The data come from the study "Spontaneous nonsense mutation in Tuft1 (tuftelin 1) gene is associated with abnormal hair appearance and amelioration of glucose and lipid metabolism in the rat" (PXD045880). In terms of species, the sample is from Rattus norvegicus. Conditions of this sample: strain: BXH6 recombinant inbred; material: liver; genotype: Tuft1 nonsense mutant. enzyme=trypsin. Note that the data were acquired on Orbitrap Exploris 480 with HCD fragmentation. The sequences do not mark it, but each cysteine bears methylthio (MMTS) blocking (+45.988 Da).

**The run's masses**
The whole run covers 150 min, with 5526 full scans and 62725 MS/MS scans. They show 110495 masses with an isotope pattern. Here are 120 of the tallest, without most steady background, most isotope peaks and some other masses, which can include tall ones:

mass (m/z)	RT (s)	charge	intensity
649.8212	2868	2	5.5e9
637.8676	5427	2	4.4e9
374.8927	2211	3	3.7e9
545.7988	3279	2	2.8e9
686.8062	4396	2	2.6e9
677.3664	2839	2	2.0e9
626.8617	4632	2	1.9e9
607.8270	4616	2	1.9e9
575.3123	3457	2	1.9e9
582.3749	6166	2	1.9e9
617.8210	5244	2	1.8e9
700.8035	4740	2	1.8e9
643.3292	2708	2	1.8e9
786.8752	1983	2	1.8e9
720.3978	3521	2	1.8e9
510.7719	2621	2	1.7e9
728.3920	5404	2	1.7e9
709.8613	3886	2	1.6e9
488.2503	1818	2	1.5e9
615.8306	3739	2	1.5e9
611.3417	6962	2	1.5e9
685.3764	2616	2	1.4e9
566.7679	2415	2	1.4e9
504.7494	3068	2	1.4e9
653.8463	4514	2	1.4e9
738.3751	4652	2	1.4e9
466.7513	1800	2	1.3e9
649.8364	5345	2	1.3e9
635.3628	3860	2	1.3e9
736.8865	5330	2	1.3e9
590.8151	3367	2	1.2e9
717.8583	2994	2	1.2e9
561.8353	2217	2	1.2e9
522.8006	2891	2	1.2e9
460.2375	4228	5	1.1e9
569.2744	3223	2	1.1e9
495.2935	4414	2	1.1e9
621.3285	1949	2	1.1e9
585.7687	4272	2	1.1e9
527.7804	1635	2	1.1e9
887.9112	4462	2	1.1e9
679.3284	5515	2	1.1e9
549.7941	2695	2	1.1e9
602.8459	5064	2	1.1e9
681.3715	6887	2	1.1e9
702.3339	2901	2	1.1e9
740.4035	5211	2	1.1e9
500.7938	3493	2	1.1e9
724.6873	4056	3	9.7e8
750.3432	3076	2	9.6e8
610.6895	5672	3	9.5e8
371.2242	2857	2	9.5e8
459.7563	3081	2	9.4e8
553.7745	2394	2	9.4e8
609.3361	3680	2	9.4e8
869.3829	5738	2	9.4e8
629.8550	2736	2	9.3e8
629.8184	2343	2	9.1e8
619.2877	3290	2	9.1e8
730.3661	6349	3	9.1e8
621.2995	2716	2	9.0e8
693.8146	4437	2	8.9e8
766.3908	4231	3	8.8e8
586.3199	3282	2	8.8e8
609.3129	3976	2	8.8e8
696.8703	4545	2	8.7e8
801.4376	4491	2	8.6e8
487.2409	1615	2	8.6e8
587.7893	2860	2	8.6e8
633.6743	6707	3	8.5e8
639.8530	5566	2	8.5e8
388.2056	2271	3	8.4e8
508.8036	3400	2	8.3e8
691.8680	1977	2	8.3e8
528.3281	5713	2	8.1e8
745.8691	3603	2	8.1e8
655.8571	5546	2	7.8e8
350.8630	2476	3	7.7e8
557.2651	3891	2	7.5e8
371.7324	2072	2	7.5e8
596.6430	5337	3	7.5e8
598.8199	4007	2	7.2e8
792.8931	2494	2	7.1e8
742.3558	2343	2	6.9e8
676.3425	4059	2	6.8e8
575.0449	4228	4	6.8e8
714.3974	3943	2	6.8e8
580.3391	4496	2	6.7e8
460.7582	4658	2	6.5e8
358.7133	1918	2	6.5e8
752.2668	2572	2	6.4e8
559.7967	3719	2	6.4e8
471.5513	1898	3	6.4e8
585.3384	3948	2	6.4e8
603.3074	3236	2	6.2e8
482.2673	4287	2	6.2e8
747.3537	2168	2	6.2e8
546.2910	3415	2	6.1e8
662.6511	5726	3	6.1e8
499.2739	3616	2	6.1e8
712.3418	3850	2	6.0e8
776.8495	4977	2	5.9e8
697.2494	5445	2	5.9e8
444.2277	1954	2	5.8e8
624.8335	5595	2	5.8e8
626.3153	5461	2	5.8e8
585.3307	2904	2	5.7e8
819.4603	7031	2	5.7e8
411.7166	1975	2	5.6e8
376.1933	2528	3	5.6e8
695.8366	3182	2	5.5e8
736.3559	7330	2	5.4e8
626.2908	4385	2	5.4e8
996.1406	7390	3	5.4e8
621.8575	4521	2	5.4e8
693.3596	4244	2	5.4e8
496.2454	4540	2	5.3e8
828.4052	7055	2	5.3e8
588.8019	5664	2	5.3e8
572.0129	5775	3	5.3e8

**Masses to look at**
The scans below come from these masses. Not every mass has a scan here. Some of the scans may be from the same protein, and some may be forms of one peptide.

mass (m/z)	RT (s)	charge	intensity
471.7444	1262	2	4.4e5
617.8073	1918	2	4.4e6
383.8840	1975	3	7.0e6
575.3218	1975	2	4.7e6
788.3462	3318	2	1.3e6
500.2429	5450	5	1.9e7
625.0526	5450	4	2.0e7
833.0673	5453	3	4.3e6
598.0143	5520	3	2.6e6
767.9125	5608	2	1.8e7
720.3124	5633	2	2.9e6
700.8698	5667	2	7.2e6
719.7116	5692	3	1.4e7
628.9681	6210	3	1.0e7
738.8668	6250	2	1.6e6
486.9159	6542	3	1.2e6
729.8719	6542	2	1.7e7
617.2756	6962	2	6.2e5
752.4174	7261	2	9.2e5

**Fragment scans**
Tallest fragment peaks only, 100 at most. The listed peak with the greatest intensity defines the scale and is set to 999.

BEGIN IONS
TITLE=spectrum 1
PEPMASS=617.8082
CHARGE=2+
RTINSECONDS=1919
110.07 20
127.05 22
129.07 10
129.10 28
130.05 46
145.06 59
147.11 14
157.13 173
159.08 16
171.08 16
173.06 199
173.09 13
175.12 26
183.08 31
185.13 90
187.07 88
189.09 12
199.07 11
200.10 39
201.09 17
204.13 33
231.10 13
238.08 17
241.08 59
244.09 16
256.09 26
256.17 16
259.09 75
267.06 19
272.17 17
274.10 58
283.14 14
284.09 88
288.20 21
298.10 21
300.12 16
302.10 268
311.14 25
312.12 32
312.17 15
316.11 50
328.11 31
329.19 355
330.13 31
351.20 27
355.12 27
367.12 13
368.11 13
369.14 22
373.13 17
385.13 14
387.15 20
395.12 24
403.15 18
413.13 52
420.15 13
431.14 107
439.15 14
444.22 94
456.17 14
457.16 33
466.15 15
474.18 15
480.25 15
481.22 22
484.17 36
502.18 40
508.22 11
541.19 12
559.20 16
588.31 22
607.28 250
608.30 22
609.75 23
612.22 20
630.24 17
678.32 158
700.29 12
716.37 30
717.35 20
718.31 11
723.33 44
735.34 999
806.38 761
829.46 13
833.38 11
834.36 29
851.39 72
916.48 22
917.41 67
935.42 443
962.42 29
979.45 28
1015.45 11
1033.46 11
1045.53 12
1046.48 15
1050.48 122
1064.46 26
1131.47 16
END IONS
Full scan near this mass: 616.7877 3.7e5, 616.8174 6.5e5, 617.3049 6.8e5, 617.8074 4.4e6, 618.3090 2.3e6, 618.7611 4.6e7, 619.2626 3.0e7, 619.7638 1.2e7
Proposed peptides:
* AIAQQDQEFGK - probable, 90%
From: Tankyrase 1 binding protein 1 (Tnks1bp1, D3ZF26)
Interpreted peaks: 129.10 is y1-H2O, 147.11 is y1, 157.13 is a2, 185.13 is b2, 204.13 is y2, 256.17 is b3, 351.20 is y3, 480.25 is y4, 481.22 is y8-H2O++, 608.30 is y5, 723.33 is y6, 833.38 is y7-H2O, 834.36 is y7-NH3, 851.39 is y7, 962.42 is y8-NH3, 979.45 is y8, 1033.46 is y9-NH3, 1050.48 is y9
Another precursor seems to contribute: DGEEAGAYDGPR (2+), giving 173.06 is b2, 175.12 is y1, 272.17 is y2, 302.10 is b3, 329.19 is y3, 431.14 is b4, 444.22 is y4, 502.18 is b5, 559.20 is b6, 607.28 is y5, 630.24 is b7, 678.32 is y6, 735.34 is y7, 806.38 is y8, 935.42 is y9, 1064.46 is y10

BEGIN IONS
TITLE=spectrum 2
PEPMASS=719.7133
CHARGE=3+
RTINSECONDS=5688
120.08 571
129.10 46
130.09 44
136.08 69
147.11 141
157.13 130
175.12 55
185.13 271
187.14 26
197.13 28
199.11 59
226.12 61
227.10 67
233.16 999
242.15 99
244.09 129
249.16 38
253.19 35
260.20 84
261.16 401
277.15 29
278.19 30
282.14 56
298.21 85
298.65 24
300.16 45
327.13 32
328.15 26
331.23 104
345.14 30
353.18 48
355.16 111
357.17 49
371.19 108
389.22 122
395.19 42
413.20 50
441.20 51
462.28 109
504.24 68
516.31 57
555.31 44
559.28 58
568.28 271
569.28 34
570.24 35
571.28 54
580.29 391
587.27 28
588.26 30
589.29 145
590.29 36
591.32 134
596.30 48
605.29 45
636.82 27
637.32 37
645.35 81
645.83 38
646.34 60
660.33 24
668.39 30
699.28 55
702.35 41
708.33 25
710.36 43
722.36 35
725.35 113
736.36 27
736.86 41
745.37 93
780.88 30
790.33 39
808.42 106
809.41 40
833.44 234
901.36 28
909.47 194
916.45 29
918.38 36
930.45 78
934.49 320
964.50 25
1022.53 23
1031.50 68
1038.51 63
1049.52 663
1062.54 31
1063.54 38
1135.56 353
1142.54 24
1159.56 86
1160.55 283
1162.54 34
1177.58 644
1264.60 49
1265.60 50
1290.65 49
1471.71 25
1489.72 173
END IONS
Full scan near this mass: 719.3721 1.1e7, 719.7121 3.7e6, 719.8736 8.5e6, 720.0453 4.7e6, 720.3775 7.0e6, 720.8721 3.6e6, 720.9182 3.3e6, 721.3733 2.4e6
Proposed peptides:
* ALIPTTAPQEPETYEDIIR - confident, 99%
From: Aromatic-L-amino-acid decarboxylase (Ddc, P14173)
Interpreted peaks: 136.08 is immonium Y, 157.13 is a2, 175.12 is y1, 185.13 is b2, 282.14 is int PTT-H2O, 298.21 is b3, 300.16 is int PTT, 328.15 is int PET, 355.16 is int PQE, 371.19 is int PTTA, 516.31 is y4, 559.28 is y9-H2O++, 568.28 is y9++, 645.35 is y5, 668.39 is b7, 736.36 is y12-H2O++, 736.86 is y12-NH3++, 745.37 is y12++, 780.88 is y13++, 808.42 is y6, 909.47 is y7, 930.45 is y16++, 1022.53 is b10, 1038.51 is y8, 1135.56 is y9, 1264.60 is y10, 1265.60 is y10 isotope, 1471.71 is y12-H2O, 1489.72 is y12

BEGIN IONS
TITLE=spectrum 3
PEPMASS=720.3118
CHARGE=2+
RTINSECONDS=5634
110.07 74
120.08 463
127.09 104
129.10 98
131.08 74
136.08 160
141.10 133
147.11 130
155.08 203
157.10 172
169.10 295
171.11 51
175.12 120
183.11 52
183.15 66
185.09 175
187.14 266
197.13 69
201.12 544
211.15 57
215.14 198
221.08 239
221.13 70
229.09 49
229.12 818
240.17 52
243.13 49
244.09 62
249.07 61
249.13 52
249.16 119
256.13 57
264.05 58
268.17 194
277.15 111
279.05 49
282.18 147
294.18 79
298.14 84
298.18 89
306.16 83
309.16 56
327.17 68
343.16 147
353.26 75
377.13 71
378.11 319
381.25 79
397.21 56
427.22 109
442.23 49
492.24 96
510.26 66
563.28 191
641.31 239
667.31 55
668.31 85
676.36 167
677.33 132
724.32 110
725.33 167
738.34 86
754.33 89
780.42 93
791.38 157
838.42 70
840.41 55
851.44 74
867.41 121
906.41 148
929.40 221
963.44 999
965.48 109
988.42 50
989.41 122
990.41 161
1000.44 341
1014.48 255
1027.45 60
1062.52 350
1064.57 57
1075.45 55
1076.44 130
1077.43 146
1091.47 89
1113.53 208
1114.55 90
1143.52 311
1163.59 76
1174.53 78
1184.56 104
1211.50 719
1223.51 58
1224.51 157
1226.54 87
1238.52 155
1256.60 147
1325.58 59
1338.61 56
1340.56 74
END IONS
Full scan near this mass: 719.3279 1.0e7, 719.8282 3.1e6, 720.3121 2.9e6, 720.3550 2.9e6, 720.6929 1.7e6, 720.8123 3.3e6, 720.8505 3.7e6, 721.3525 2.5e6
Proposed peptides:
* VECVGDDIAWMR - confident, 99%
From: Phosphoenolpyruvate carboxykinase [GTP], mitochondrial (Pck2, F1LQJ7)
Interpreted peaks: 175.12 is y1, 201.12 is a2, 229.12 is b2, 306.16 is y2, 378.11 is b3, 492.24 is y3, 563.28 is y4, 676.36 is y5, 791.38 is y6, 906.41 is y7, 963.44 is y8, 1211.50 is y10

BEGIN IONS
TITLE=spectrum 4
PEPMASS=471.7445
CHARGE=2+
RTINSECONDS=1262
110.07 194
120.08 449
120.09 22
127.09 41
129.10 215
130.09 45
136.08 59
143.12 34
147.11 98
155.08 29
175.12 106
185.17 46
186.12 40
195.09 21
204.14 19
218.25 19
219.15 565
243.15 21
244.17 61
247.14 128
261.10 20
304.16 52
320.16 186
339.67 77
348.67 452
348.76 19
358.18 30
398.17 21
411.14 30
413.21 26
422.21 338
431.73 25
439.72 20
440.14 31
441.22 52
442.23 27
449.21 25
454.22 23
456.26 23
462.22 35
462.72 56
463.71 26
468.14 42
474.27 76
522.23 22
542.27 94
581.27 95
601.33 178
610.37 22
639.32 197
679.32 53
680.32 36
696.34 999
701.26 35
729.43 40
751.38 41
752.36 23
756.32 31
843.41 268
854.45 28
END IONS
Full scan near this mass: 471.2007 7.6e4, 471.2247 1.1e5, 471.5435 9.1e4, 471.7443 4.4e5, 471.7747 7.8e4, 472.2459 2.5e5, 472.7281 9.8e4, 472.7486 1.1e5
Proposed peptides:
* VFGPTHER - confident, 99%
From: UDP-N-acetylglucosamine--dolichyl-phosphate N-acetylglucosaminephosphotransferase (Dpagt1, Q6P4Z8)
Interpreted peaks: 110.07 is immonium H, 120.08 is immonium F, 127.09 is int GP-CO, 155.08 is int GP, 175.12 is y1, 219.15 is a2, 247.14 is b2, 304.16 is b3, 320.16 is b6++, 339.67 is y6-H2O++, 348.67 is y6++, 413.21 is y7-H2O++, 422.21 is y7++, 441.22 is y3, 542.27 is y4, 639.32 is b6, 696.34 is y6, 843.41 is y7

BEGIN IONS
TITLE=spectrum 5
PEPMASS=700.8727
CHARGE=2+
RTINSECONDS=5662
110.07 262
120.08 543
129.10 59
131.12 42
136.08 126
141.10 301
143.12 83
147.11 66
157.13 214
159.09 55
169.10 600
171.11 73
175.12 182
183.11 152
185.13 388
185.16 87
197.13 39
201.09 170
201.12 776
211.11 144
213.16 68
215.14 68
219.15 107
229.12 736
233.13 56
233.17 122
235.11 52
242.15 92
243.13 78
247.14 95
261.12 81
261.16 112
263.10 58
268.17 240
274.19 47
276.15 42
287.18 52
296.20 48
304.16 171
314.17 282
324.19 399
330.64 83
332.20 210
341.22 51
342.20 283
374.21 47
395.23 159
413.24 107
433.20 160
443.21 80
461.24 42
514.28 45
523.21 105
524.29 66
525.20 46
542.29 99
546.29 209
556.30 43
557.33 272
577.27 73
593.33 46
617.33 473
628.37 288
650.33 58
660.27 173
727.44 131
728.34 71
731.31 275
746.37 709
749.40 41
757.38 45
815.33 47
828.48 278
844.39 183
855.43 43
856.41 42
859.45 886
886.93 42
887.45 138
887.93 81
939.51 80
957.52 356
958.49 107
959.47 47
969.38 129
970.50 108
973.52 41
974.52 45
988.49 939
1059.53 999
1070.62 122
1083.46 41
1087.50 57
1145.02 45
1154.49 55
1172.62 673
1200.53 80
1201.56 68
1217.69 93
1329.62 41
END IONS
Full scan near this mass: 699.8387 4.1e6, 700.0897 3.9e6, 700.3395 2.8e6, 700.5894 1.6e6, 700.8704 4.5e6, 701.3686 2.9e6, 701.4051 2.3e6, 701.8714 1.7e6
Proposed peptides:
* EVLAELEALEER - confident, 99%
From: Phosphoenolpyruvate carboxykinase [GTP], mitochondrial (Pck2, F1LQJ7)
Interpreted peaks: 175.12 is y1, 185.16 is int VL-CO, 201.09 is int AE, 201.12 is a2, 211.11 is b2-H2O, 213.16 is int VL, 215.14 is int EL-CO, 229.12 is b2, 243.13 is int EL, 304.16 is y2, 314.17 is int LAE, 324.19 is b3-H2O, 342.20 is b3, 395.23 is b4-H2O, 413.24 is b4, 433.20 is y3, 443.21 is int AELE, 514.28 is a5, 542.29 is b5, 546.29 is y4, 617.33 is y5, 746.37 is y6, 859.45 is y7, 988.49 is y8, 1059.53 is y9, 1172.62 is y10
Another precursor seems to contribute: ALFLETVAPAIEK (2+), giving 147.11 is y1, 185.13 is b2, 276.15 is y2, 332.20 is b3, 557.33 is y5, 628.37 is y6, 727.44 is y7, 828.48 is y8, 957.52 is y9, 1217.69 is y11

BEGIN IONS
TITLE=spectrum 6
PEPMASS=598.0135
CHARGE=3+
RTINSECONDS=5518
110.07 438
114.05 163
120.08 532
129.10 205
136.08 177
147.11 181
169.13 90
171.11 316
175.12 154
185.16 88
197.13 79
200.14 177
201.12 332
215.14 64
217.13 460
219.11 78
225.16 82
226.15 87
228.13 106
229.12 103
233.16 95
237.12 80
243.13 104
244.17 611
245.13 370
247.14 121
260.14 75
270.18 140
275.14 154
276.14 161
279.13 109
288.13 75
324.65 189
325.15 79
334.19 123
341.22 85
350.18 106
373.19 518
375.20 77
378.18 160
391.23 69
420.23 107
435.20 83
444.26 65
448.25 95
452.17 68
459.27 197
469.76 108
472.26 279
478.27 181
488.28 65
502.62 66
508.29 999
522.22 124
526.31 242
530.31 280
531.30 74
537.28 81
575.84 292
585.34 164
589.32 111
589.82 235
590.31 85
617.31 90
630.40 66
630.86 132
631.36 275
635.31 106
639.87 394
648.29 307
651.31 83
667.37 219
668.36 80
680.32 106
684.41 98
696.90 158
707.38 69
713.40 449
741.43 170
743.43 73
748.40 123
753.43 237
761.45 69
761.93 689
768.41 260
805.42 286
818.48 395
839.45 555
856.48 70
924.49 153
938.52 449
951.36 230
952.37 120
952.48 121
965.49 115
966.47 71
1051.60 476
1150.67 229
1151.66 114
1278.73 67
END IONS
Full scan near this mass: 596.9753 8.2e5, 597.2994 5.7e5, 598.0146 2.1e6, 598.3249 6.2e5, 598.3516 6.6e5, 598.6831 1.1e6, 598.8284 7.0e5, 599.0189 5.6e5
Proposed peptides:
* LGVPFQVLVATHAGLNR - confident, 99%
From: Polynucleotide kinase 3'-phosphatase (Pnkp, A0A0G2JUH4)
Interpreted peaks: 110.07 is immonium H, 120.08 is immonium F, 171.11 is b2, 175.12 is y1, 270.18 is b3, 334.19 is y6++, 341.22 is int QVL, 373.19 is int PFQ, 375.20 is int FQV, 420.23 is y8++, 459.27 is y4, 469.76 is y9++, 472.26 is int VPFQ, 508.29 is y14+++, 526.31 is y10++, 530.31 is y5, 575.84 is y11++, 585.34 is int PFQVL, 630.86 is y12-H2O++, 631.36 is y12-NH3++, 639.87 is y12++, 667.37 is y6, 684.41 is int PFQVLV, 713.40 is y13++, 741.43 is b7, 743.43 is b15-H2O++, 761.93 is y14++, 768.41 is y7, 839.45 is y8, 938.52 is y9, 1051.60 is y10, 1150.67 is y11, 1278.73 is y12

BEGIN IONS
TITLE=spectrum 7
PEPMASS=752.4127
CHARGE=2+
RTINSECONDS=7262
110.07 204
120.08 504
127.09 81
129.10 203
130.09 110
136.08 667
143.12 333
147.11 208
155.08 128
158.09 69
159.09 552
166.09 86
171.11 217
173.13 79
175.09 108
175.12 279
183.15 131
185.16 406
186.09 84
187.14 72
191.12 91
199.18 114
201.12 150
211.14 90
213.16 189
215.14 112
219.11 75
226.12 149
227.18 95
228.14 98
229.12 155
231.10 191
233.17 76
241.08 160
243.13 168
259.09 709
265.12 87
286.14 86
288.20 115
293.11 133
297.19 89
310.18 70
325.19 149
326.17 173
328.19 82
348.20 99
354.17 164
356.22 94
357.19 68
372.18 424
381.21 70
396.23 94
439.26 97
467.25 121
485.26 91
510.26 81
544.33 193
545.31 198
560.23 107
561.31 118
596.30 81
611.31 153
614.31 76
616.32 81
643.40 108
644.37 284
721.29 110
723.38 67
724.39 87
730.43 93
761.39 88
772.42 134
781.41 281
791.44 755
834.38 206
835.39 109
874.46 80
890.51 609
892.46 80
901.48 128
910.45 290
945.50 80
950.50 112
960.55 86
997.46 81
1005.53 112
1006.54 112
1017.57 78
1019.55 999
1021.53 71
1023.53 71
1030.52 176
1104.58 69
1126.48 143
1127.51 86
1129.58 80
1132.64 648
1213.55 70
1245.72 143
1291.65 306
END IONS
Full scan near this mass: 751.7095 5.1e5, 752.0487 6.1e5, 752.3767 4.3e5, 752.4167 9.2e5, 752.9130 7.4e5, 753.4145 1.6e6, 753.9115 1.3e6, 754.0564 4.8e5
Proposed peptides:
* EEIIEVFVQELR - confident, 99%
From: Vasodilator-stimulated phosphoprotein (Vasp, F7EWC1)
Interpreted peaks: 120.08 is immonium F, 158.09 is y1-NH3, 175.12 is y1, 231.10 is a2, 241.08 is b2-H2O, 259.09 is b2, 288.20 is y2, 354.17 is b3-H2O, 356.22 is int EII, 372.18 is b3, 396.23 is y6++, 467.25 is b4-H2O, 485.26 is b4, 545.31 is y4, 614.31 is b5, 644.37 is y5, 791.44 is y6, 890.51 is y7, 1019.55 is y8, 1132.64 is y9, 1245.72 is y10

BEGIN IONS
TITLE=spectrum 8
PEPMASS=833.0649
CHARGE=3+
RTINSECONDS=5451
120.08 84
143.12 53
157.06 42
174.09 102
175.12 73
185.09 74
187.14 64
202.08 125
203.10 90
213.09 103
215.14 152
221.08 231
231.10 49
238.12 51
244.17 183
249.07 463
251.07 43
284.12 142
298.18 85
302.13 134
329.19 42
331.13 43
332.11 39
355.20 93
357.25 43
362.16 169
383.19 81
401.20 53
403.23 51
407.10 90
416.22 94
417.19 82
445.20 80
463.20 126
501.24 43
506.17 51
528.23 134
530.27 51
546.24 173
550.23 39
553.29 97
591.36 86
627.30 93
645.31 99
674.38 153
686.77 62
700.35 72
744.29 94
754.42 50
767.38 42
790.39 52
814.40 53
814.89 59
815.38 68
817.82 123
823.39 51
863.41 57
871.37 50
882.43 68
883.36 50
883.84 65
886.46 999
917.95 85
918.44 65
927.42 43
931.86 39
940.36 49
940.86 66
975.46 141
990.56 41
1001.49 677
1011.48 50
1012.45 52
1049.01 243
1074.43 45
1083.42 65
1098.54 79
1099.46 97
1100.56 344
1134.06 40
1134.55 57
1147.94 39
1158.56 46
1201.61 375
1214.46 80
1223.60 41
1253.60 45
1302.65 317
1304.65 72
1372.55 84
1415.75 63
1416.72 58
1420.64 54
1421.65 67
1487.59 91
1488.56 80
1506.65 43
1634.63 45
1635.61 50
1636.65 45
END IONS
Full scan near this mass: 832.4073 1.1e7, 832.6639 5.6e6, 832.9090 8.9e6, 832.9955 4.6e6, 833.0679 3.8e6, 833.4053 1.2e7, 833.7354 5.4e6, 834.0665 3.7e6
Proposed peptides:
* ETAVFDAVMICSGHHVYPHLPK - confident, 99%
From: Flavin-containing monooxygenase 3 (Fmo3, Q9EQ76)
Interpreted peaks: 120.08 is immonium F, 203.10 is a2, 213.09 is b2-H2O, 231.10 is b2, 244.17 is y2, 284.12 is b3-H2O, 302.13 is b3, 357.25 is y3, 383.19 is b4-H2O, 401.20 is b4, 591.36 is y5, 754.42 is y6, 767.38 is y13++, 815.38 is b8-H2O, 882.43 is y15++, 917.95 is y16++, 975.46 is y17++, 990.56 is y8, 1049.01 is y18++, 1098.54 is y19++, 1134.06 is y20++, 1420.64 is y12, 1421.65 is y12 isotope
Another precursor seems to contribute: CVLTTVDPDTGIIDR (2+), giving 175.12 is y1, 249.07 is b2, 362.16 is b3, 403.23 is y3, 463.20 is b4, 674.38 is y6, 886.46 is y8, 1001.49 is y9, 1100.56 is y10, 1201.61 is y11, 1302.65 is y12

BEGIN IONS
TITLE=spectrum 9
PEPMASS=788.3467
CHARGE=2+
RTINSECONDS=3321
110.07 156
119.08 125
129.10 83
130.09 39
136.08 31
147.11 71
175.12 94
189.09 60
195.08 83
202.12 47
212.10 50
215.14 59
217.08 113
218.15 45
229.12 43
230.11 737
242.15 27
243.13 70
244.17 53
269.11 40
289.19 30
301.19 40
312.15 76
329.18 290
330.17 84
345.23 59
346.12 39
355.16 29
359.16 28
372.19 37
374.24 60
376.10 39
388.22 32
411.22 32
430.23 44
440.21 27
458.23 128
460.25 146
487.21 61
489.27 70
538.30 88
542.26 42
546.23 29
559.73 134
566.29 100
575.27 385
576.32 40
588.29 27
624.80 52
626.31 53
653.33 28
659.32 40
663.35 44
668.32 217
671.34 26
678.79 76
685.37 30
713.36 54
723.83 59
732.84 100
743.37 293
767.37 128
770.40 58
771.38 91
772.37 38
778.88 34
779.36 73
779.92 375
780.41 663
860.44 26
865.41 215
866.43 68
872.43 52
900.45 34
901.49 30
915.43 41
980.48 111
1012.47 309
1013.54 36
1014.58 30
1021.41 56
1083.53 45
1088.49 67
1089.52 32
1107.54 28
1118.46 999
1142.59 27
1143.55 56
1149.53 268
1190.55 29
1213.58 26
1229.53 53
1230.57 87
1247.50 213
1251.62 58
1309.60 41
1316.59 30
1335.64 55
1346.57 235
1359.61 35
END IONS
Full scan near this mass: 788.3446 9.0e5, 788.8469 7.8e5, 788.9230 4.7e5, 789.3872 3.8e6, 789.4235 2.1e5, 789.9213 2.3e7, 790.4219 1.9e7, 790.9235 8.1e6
Proposed peptides:
* SEESYNVNDYSLR - probable, 90%
From: Rho guanine nucleotide exchange factor 26 (Arhgef26, D4A1D2)
Interpreted peaks: 136.08 is immonium Y, 175.12 is y1, 189.09 is a2, 217.08 is b2, 346.12 is b3, 538.30 is y4, 653.33 is y5, 767.37 is y6, 779.36 is parent-H2O++, 866.43 is y7, 980.48 is y8, 1143.55 is y9, 1230.57 is y10, 1359.61 is y11

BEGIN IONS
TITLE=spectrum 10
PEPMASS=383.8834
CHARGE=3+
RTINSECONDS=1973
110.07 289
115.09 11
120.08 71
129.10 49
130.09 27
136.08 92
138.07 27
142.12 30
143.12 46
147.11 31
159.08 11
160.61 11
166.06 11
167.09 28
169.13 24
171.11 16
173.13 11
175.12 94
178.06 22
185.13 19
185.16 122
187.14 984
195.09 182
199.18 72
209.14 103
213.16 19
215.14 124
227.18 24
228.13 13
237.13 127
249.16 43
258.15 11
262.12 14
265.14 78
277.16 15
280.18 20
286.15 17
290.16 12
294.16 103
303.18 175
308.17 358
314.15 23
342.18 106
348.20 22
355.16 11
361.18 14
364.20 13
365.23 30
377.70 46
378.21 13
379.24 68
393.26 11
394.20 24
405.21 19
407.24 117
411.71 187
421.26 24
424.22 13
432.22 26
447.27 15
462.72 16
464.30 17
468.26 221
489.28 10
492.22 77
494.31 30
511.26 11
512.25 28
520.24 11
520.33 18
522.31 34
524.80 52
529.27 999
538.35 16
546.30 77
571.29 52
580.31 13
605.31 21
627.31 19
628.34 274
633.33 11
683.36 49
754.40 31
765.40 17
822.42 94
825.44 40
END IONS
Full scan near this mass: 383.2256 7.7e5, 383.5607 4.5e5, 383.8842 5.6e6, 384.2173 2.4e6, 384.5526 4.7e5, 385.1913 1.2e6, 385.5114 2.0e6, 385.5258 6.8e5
Proposed peptides:
* TLIGHVPEQR - confident, 99%
From: Phosphoenolpyruvate carboxykinase [GTP], mitochondrial (Pck2, F1LQJ7)
Interpreted peaks: 110.07 is immonium H, 143.12 is int IG-CO, 167.09 is int GH-CO, 171.11 is int IG, 175.12 is y1, 187.14 is a2, 195.09 is int GH, 199.18 is int LI-CO, 209.14 is int HV-CO, 215.14 is b2, 227.18 is int LI, 237.13 is int HV, 265.14 is y4++, 286.15 is y2-NH3, 294.16 is int GHV, 303.18 is y2, 308.17 is int IGH, 355.16 is int PEQ, 378.21 is parent-NH3+++, 407.24 is int IGHV, 411.71 is y7++, 421.26 is int LIGH, 432.22 is y3, 468.26 is y8++, 494.31 is a5, 511.26 is y4-H2O, 512.25 is y4-NH3, 522.31 is b5, 524.80 is y9++, 529.27 is y4, 628.34 is y5, 765.40 is y6, 822.42 is y7
Another precursor seems to contribute: VLIAAHGNSLR (3+), giving 213.16 is b2, 489.28 is y4, 546.30 is y5, 683.36 is y6, 754.40 is y7

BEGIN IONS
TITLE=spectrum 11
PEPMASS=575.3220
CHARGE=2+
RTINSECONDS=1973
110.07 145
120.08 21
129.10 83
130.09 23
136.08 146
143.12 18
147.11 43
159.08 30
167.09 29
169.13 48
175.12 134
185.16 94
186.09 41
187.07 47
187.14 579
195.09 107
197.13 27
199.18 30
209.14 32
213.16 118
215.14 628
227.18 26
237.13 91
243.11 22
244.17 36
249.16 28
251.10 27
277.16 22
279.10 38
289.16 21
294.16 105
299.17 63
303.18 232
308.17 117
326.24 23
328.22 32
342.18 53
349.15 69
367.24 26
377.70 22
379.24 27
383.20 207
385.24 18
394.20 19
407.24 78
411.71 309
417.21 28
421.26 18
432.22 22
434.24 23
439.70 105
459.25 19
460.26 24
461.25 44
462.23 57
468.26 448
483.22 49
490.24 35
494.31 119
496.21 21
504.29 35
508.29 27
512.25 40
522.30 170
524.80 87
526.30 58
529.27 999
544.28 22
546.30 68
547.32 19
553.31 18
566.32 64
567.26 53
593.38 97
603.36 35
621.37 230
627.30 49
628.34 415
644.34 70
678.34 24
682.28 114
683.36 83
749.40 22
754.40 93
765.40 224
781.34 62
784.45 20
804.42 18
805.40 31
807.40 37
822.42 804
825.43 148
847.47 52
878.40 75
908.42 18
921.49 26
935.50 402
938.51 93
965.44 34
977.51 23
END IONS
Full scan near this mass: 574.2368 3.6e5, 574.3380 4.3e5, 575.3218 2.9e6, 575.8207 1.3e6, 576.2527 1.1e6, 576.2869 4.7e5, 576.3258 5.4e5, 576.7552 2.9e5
Same neutral mass as scan 10, at another charge and at about the same time. The peaks in common include that scan's y3, y4, y5, y6, y7, y7++, y8++ and y9++.
Proposed peptides:
* TLIGHVPEQR - confident, 99%
From: Phosphoenolpyruvate carboxykinase [GTP], mitochondrial (Pck2, F1LQJ7)
Interpreted peaks: 110.07 is immonium H, 167.09 is int GH-CO, 175.12 is y1, 187.14 is a2, 195.09 is int GH, 197.13 is b2-H2O, 199.18 is int LI-CO, 209.14 is int HV-CO, 215.14 is b2, 227.18 is int LI, 237.13 is int HV, 294.16 is int GHV, 303.18 is y2, 308.17 is int IGH, 328.22 is b3, 367.24 is b4-H2O, 383.20 is y6++, 385.24 is b4, 407.24 is int IGHV, 411.71 is y7++, 421.26 is int LIGH, 432.22 is y3, 459.25 is y8-H2O++, 468.26 is y8++, 494.31 is a5, 504.29 is b5-H2O, 512.25 is y4-NH3, 522.30 is b5, 524.80 is y9++, 529.27 is y4, 593.38 is a6, 603.36 is b6-H2O, 621.37 is b6, 628.34 is y5, 765.40 is y6, 804.42 is y7-H2O, 822.42 is y7, 847.47 is b8, 935.50 is y8
Another precursor seems to contribute: VLIAAHGNSLR (2+), giving 213.16 is b2, 326.24 is b3, 546.30 is y5, 683.36 is y6, 754.40 is y7, 825.43 is y8, 938.51 is y9

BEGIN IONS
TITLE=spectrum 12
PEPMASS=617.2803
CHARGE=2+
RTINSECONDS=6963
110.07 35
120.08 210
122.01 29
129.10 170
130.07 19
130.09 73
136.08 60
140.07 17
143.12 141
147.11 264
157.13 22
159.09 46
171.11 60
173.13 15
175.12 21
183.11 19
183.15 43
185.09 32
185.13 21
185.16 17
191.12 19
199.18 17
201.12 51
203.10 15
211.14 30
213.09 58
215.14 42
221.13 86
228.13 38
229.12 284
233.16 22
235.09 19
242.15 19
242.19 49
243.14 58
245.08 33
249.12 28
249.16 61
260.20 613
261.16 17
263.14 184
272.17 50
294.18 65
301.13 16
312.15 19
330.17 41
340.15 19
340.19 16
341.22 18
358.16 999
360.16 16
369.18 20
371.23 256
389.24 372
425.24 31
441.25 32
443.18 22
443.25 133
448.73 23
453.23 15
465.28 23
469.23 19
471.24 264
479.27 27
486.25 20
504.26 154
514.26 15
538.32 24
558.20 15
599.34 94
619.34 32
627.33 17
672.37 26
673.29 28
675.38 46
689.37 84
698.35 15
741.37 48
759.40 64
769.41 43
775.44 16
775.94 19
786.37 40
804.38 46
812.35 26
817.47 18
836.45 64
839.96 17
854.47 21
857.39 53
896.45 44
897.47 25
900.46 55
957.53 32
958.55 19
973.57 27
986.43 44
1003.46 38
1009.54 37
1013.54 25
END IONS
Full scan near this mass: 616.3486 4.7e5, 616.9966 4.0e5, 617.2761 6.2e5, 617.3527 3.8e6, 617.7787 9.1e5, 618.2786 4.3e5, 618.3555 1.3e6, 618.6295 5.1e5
Proposed peptides:
* ETCLNWFFK - probable, 90%
From: VPS35 endosomal protein-sorting factor-like (Vps35l, Q5XI83)
Interpreted peaks: 120.08 is immonium F, 129.10 is y1-H2O, 130.09 is y1-NH3, 147.11 is y1, 159.09 is immonium W, 203.10 is a2, 213.09 is b2-H2O, 294.18 is y2, 441.25 is y3, 627.33 is y4, 741.37 is y5, 854.47 is y6, 986.43 is y7-NH3, 1003.46 is y7
Another precursor seems to contribute: GLESIINIIHSSLAEPR (3+), giving 171.11 is b2, 175.12 is y1, 272.17 is y2, 672.37 is y6, 759.40 is y7, 896.45 is y8, 1009.54 is y9

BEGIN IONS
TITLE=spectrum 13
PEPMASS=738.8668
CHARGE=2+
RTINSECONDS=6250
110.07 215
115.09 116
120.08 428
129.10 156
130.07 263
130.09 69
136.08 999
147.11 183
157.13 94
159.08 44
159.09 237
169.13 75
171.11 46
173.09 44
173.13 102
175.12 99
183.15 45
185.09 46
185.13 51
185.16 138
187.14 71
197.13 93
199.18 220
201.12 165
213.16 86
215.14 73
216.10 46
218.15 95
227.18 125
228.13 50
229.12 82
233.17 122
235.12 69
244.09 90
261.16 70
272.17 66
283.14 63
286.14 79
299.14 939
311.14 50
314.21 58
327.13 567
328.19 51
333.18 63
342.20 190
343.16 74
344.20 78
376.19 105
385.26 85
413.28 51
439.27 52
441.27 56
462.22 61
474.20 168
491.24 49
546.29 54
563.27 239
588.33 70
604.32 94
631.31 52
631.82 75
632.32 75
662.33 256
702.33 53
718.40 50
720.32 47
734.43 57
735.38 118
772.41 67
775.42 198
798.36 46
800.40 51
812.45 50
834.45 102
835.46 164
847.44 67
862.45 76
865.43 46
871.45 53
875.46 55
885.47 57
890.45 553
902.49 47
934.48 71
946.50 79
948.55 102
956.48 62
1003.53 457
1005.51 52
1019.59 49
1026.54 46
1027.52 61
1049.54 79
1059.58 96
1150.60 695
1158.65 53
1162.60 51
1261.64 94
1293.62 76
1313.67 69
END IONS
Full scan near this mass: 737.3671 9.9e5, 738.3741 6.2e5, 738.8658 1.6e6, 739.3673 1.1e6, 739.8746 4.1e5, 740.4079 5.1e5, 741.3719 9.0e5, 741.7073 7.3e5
Proposed peptides:
* YYFLDIVTEDAK - confident, 99%
From: a variant or close relative of Interferon-gamma-inducible GTPase Ifgga1 protein (RGD1309362, Q4V797)
Interpreted peaks: 120.08 is immonium F, 129.10 is y1-H2O, 130.09 is y1-NH3, 136.08 is immonium Y, 147.11 is y1, 185.16 is int IV-CO, 201.12 is y2-NH3, 213.16 is int IV, 218.15 is y2, 229.12 is int LD, 233.17 is int FL-CO, 261.16 is int FL, 283.14 is int YF-CO, 299.14 is a2, 311.14 is int YF, 314.21 is int IVT, 327.13 is b2, 328.19 is int DIV, 333.18 is y3, 342.20 is int LDI, 376.19 is int FLD, 441.27 is int LDIV, 462.22 is y4, 474.20 is b3, 563.27 is y5, 662.33 is y6, 775.42 is y7, 890.45 is y8, 1003.53 is y9, 1150.60 is y10, 1313.67 is y11

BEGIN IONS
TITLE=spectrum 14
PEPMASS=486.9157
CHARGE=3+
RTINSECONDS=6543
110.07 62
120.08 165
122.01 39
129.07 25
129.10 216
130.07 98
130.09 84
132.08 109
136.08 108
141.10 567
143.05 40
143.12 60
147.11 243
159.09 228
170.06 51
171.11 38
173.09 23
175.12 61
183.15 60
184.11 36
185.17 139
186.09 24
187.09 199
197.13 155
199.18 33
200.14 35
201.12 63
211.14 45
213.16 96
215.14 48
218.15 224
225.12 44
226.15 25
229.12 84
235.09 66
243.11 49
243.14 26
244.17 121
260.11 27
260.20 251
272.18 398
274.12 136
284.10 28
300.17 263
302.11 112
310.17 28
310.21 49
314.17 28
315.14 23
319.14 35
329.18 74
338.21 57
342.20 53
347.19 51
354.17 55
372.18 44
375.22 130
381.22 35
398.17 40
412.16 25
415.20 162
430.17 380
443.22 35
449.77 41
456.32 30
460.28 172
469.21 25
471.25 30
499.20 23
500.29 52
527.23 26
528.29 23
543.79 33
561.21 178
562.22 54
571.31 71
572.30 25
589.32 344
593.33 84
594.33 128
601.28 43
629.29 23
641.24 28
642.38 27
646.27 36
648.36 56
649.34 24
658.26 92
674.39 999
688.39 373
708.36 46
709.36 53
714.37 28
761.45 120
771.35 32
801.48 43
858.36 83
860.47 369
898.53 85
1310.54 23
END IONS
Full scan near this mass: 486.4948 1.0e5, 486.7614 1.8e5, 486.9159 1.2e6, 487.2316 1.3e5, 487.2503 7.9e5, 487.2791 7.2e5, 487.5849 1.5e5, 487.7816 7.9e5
Proposed peptides:
* DWQMPLVELEAK - confident, 99%
From: Interferon-gamma-inducible GTPase Ifgga1 protein (RGD1309362, Q4V797)
Interpreted peaks: 129.10 is y1-H2O, 130.09 is y1-NH3, 147.11 is y1, 159.09 is immonium W, 200.14 is y2-H2O, 201.12 is y2-NH3, 218.15 is y2, 274.12 is a2, 284.10 is b2-H2O, 302.11 is b2, 310.21 is int PLV, 314.17 is int LEA, 329.18 is y3-H2O, 342.20 is int LVE, 347.19 is y3, 354.17 is int ELE-H2O, 372.18 is int ELE, 412.16 is b3-H2O, 430.17 is b3, 443.22 is int ELEA, 449.77 is y8++, 460.28 is y4, 471.25 is int VELE, 561.21 is b4, 571.31 is y5-H2O, 589.32 is y5, 641.24 is b5-NH3, 658.26 is b5, 688.39 is y6, 771.35 is b6, 801.48 is y7, 898.53 is y8

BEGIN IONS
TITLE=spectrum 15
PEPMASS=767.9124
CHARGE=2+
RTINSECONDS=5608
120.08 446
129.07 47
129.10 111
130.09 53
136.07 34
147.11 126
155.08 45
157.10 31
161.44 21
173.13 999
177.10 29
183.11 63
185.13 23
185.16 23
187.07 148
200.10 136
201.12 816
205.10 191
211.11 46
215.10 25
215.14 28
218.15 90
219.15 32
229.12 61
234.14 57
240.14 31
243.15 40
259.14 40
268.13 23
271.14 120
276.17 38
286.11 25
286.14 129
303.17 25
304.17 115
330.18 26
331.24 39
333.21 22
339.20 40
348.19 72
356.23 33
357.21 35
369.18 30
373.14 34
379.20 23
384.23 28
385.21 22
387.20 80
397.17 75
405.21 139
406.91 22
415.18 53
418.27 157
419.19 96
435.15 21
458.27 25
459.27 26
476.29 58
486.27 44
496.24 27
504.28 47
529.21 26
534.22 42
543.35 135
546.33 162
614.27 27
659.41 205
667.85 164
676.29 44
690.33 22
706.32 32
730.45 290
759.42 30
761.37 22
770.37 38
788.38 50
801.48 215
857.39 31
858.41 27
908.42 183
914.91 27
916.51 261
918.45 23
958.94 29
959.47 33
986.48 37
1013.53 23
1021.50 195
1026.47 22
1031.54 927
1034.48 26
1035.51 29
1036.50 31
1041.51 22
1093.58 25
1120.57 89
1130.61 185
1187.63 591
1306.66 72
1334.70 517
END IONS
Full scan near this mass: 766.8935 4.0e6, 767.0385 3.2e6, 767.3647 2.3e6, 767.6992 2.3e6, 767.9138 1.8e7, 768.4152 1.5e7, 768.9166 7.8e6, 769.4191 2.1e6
Proposed peptides:
* TVFGVDDAALQSLAK - confident, 99%
From: Interferon-gamma-inducible GTPase Ifgga1 protein (RGD1309362, Q4V797)
Interpreted peaks: 120.08 is immonium F, 129.10 is y1-H2O, 130.09 is y1-NH3, 147.11 is y1, 157.10 is int GV, 173.13 is a2, 177.10 is int FG-CO, 183.11 is b2-H2O, 185.13 is int AL, 187.07 is int DA, 201.12 is b2, 205.10 is int FG, 215.10 is int VD, 218.15 is y2, 304.17 is int VFG, 330.18 is b3-H2O, 331.24 is y3, 348.19 is b3, 357.21 is y7-NH3++, 373.14 is int DDAA, 384.23 is int AALQ, 387.20 is b4-H2O, 405.21 is b4, 418.27 is y4, 419.19 is int FGVD, 476.29 is a5, 486.27 is b5-H2O, 504.28 is b5, 546.33 is y5, 659.41 is y6, 667.85 is y13++, 730.45 is y7, 801.48 is y8, 916.51 is y9, 1013.53 is y10-H2O, 1031.54 is y10, 1130.61 is y11, 1187.63 is y12, 1334.70 is y13
Another precursor seems to contribute: EVGEVLCTDPLVSK (2+), giving 229.12 is b2, 234.14 is y2, 286.14 is b3, 333.21 is y3, 415.18 is b4, 543.35 is y5, 759.42 is y7, 908.42 is y8, 1021.50 is y9, 1120.57 is y10

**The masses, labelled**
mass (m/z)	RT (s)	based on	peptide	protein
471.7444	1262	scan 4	VFGPTHER	Dpagt1
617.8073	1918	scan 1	AIAQQDQEFGK	Tnks1bp1
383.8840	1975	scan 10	TLIGHVPEQR	Pck2
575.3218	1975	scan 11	TLIGHVPEQR	Pck2
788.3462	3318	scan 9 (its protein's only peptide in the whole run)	SEESYNVNDYSLR	Arhgef26 (rests on one peptide)
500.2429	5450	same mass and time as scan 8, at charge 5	ETAVFDAVMICSGHHVYPHLPK	Fmo3
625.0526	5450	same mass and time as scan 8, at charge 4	ETAVFDAVMICSGHHVYPHLPK	Fmo3
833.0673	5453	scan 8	ETAVFDAVMICSGHHVYPHLPK	Fmo3
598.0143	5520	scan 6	LGVPFQVLVATHAGLNR	Pnkp
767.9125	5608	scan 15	TVFGVDDAALQSLAK	Interferon-gamma-inducible GTPase Ifgga1 protein (Q4V797)
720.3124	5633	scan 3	VECVGDDIAWMR	Pck2
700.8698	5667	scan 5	EVLAELEALEER	Pck2
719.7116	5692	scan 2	ALIPTTAPQEPETYEDIIR	Ddc
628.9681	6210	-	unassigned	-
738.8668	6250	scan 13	YYFLDIVTEDAK	a variant or close relative of Interferon-gamma-inducible GTPase Ifgga1 protein (Q4V797)
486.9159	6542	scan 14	DWQMPLVELEAK	Interferon-gamma-inducible GTPase Ifgga1 protein (Q4V797)
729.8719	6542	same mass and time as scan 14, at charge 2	DWQMPLVELEAK	Interferon-gamma-inducible GTPase Ifgga1 protein (Q4V797)
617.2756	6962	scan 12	ETCLNWFFK	Vps35l
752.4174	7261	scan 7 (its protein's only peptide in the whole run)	EEIIEVFVQELR	Vasp (rests on one peptide)

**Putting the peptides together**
- Scans 3, 5, 10 and 11: 3 peptides of Phosphoenolpyruvate carboxykinase [GTP], mitochondrial (Pck2, F1LQJ7). These scans cover residues 262-271, 350-361 and 652-663 of its 667 residues.
- Scans 13, 14 and 15: 3 peptides of Interferon-gamma-inducible GTPase Ifgga1 protein (RGD1309362, Q4V797) or of its close relatives.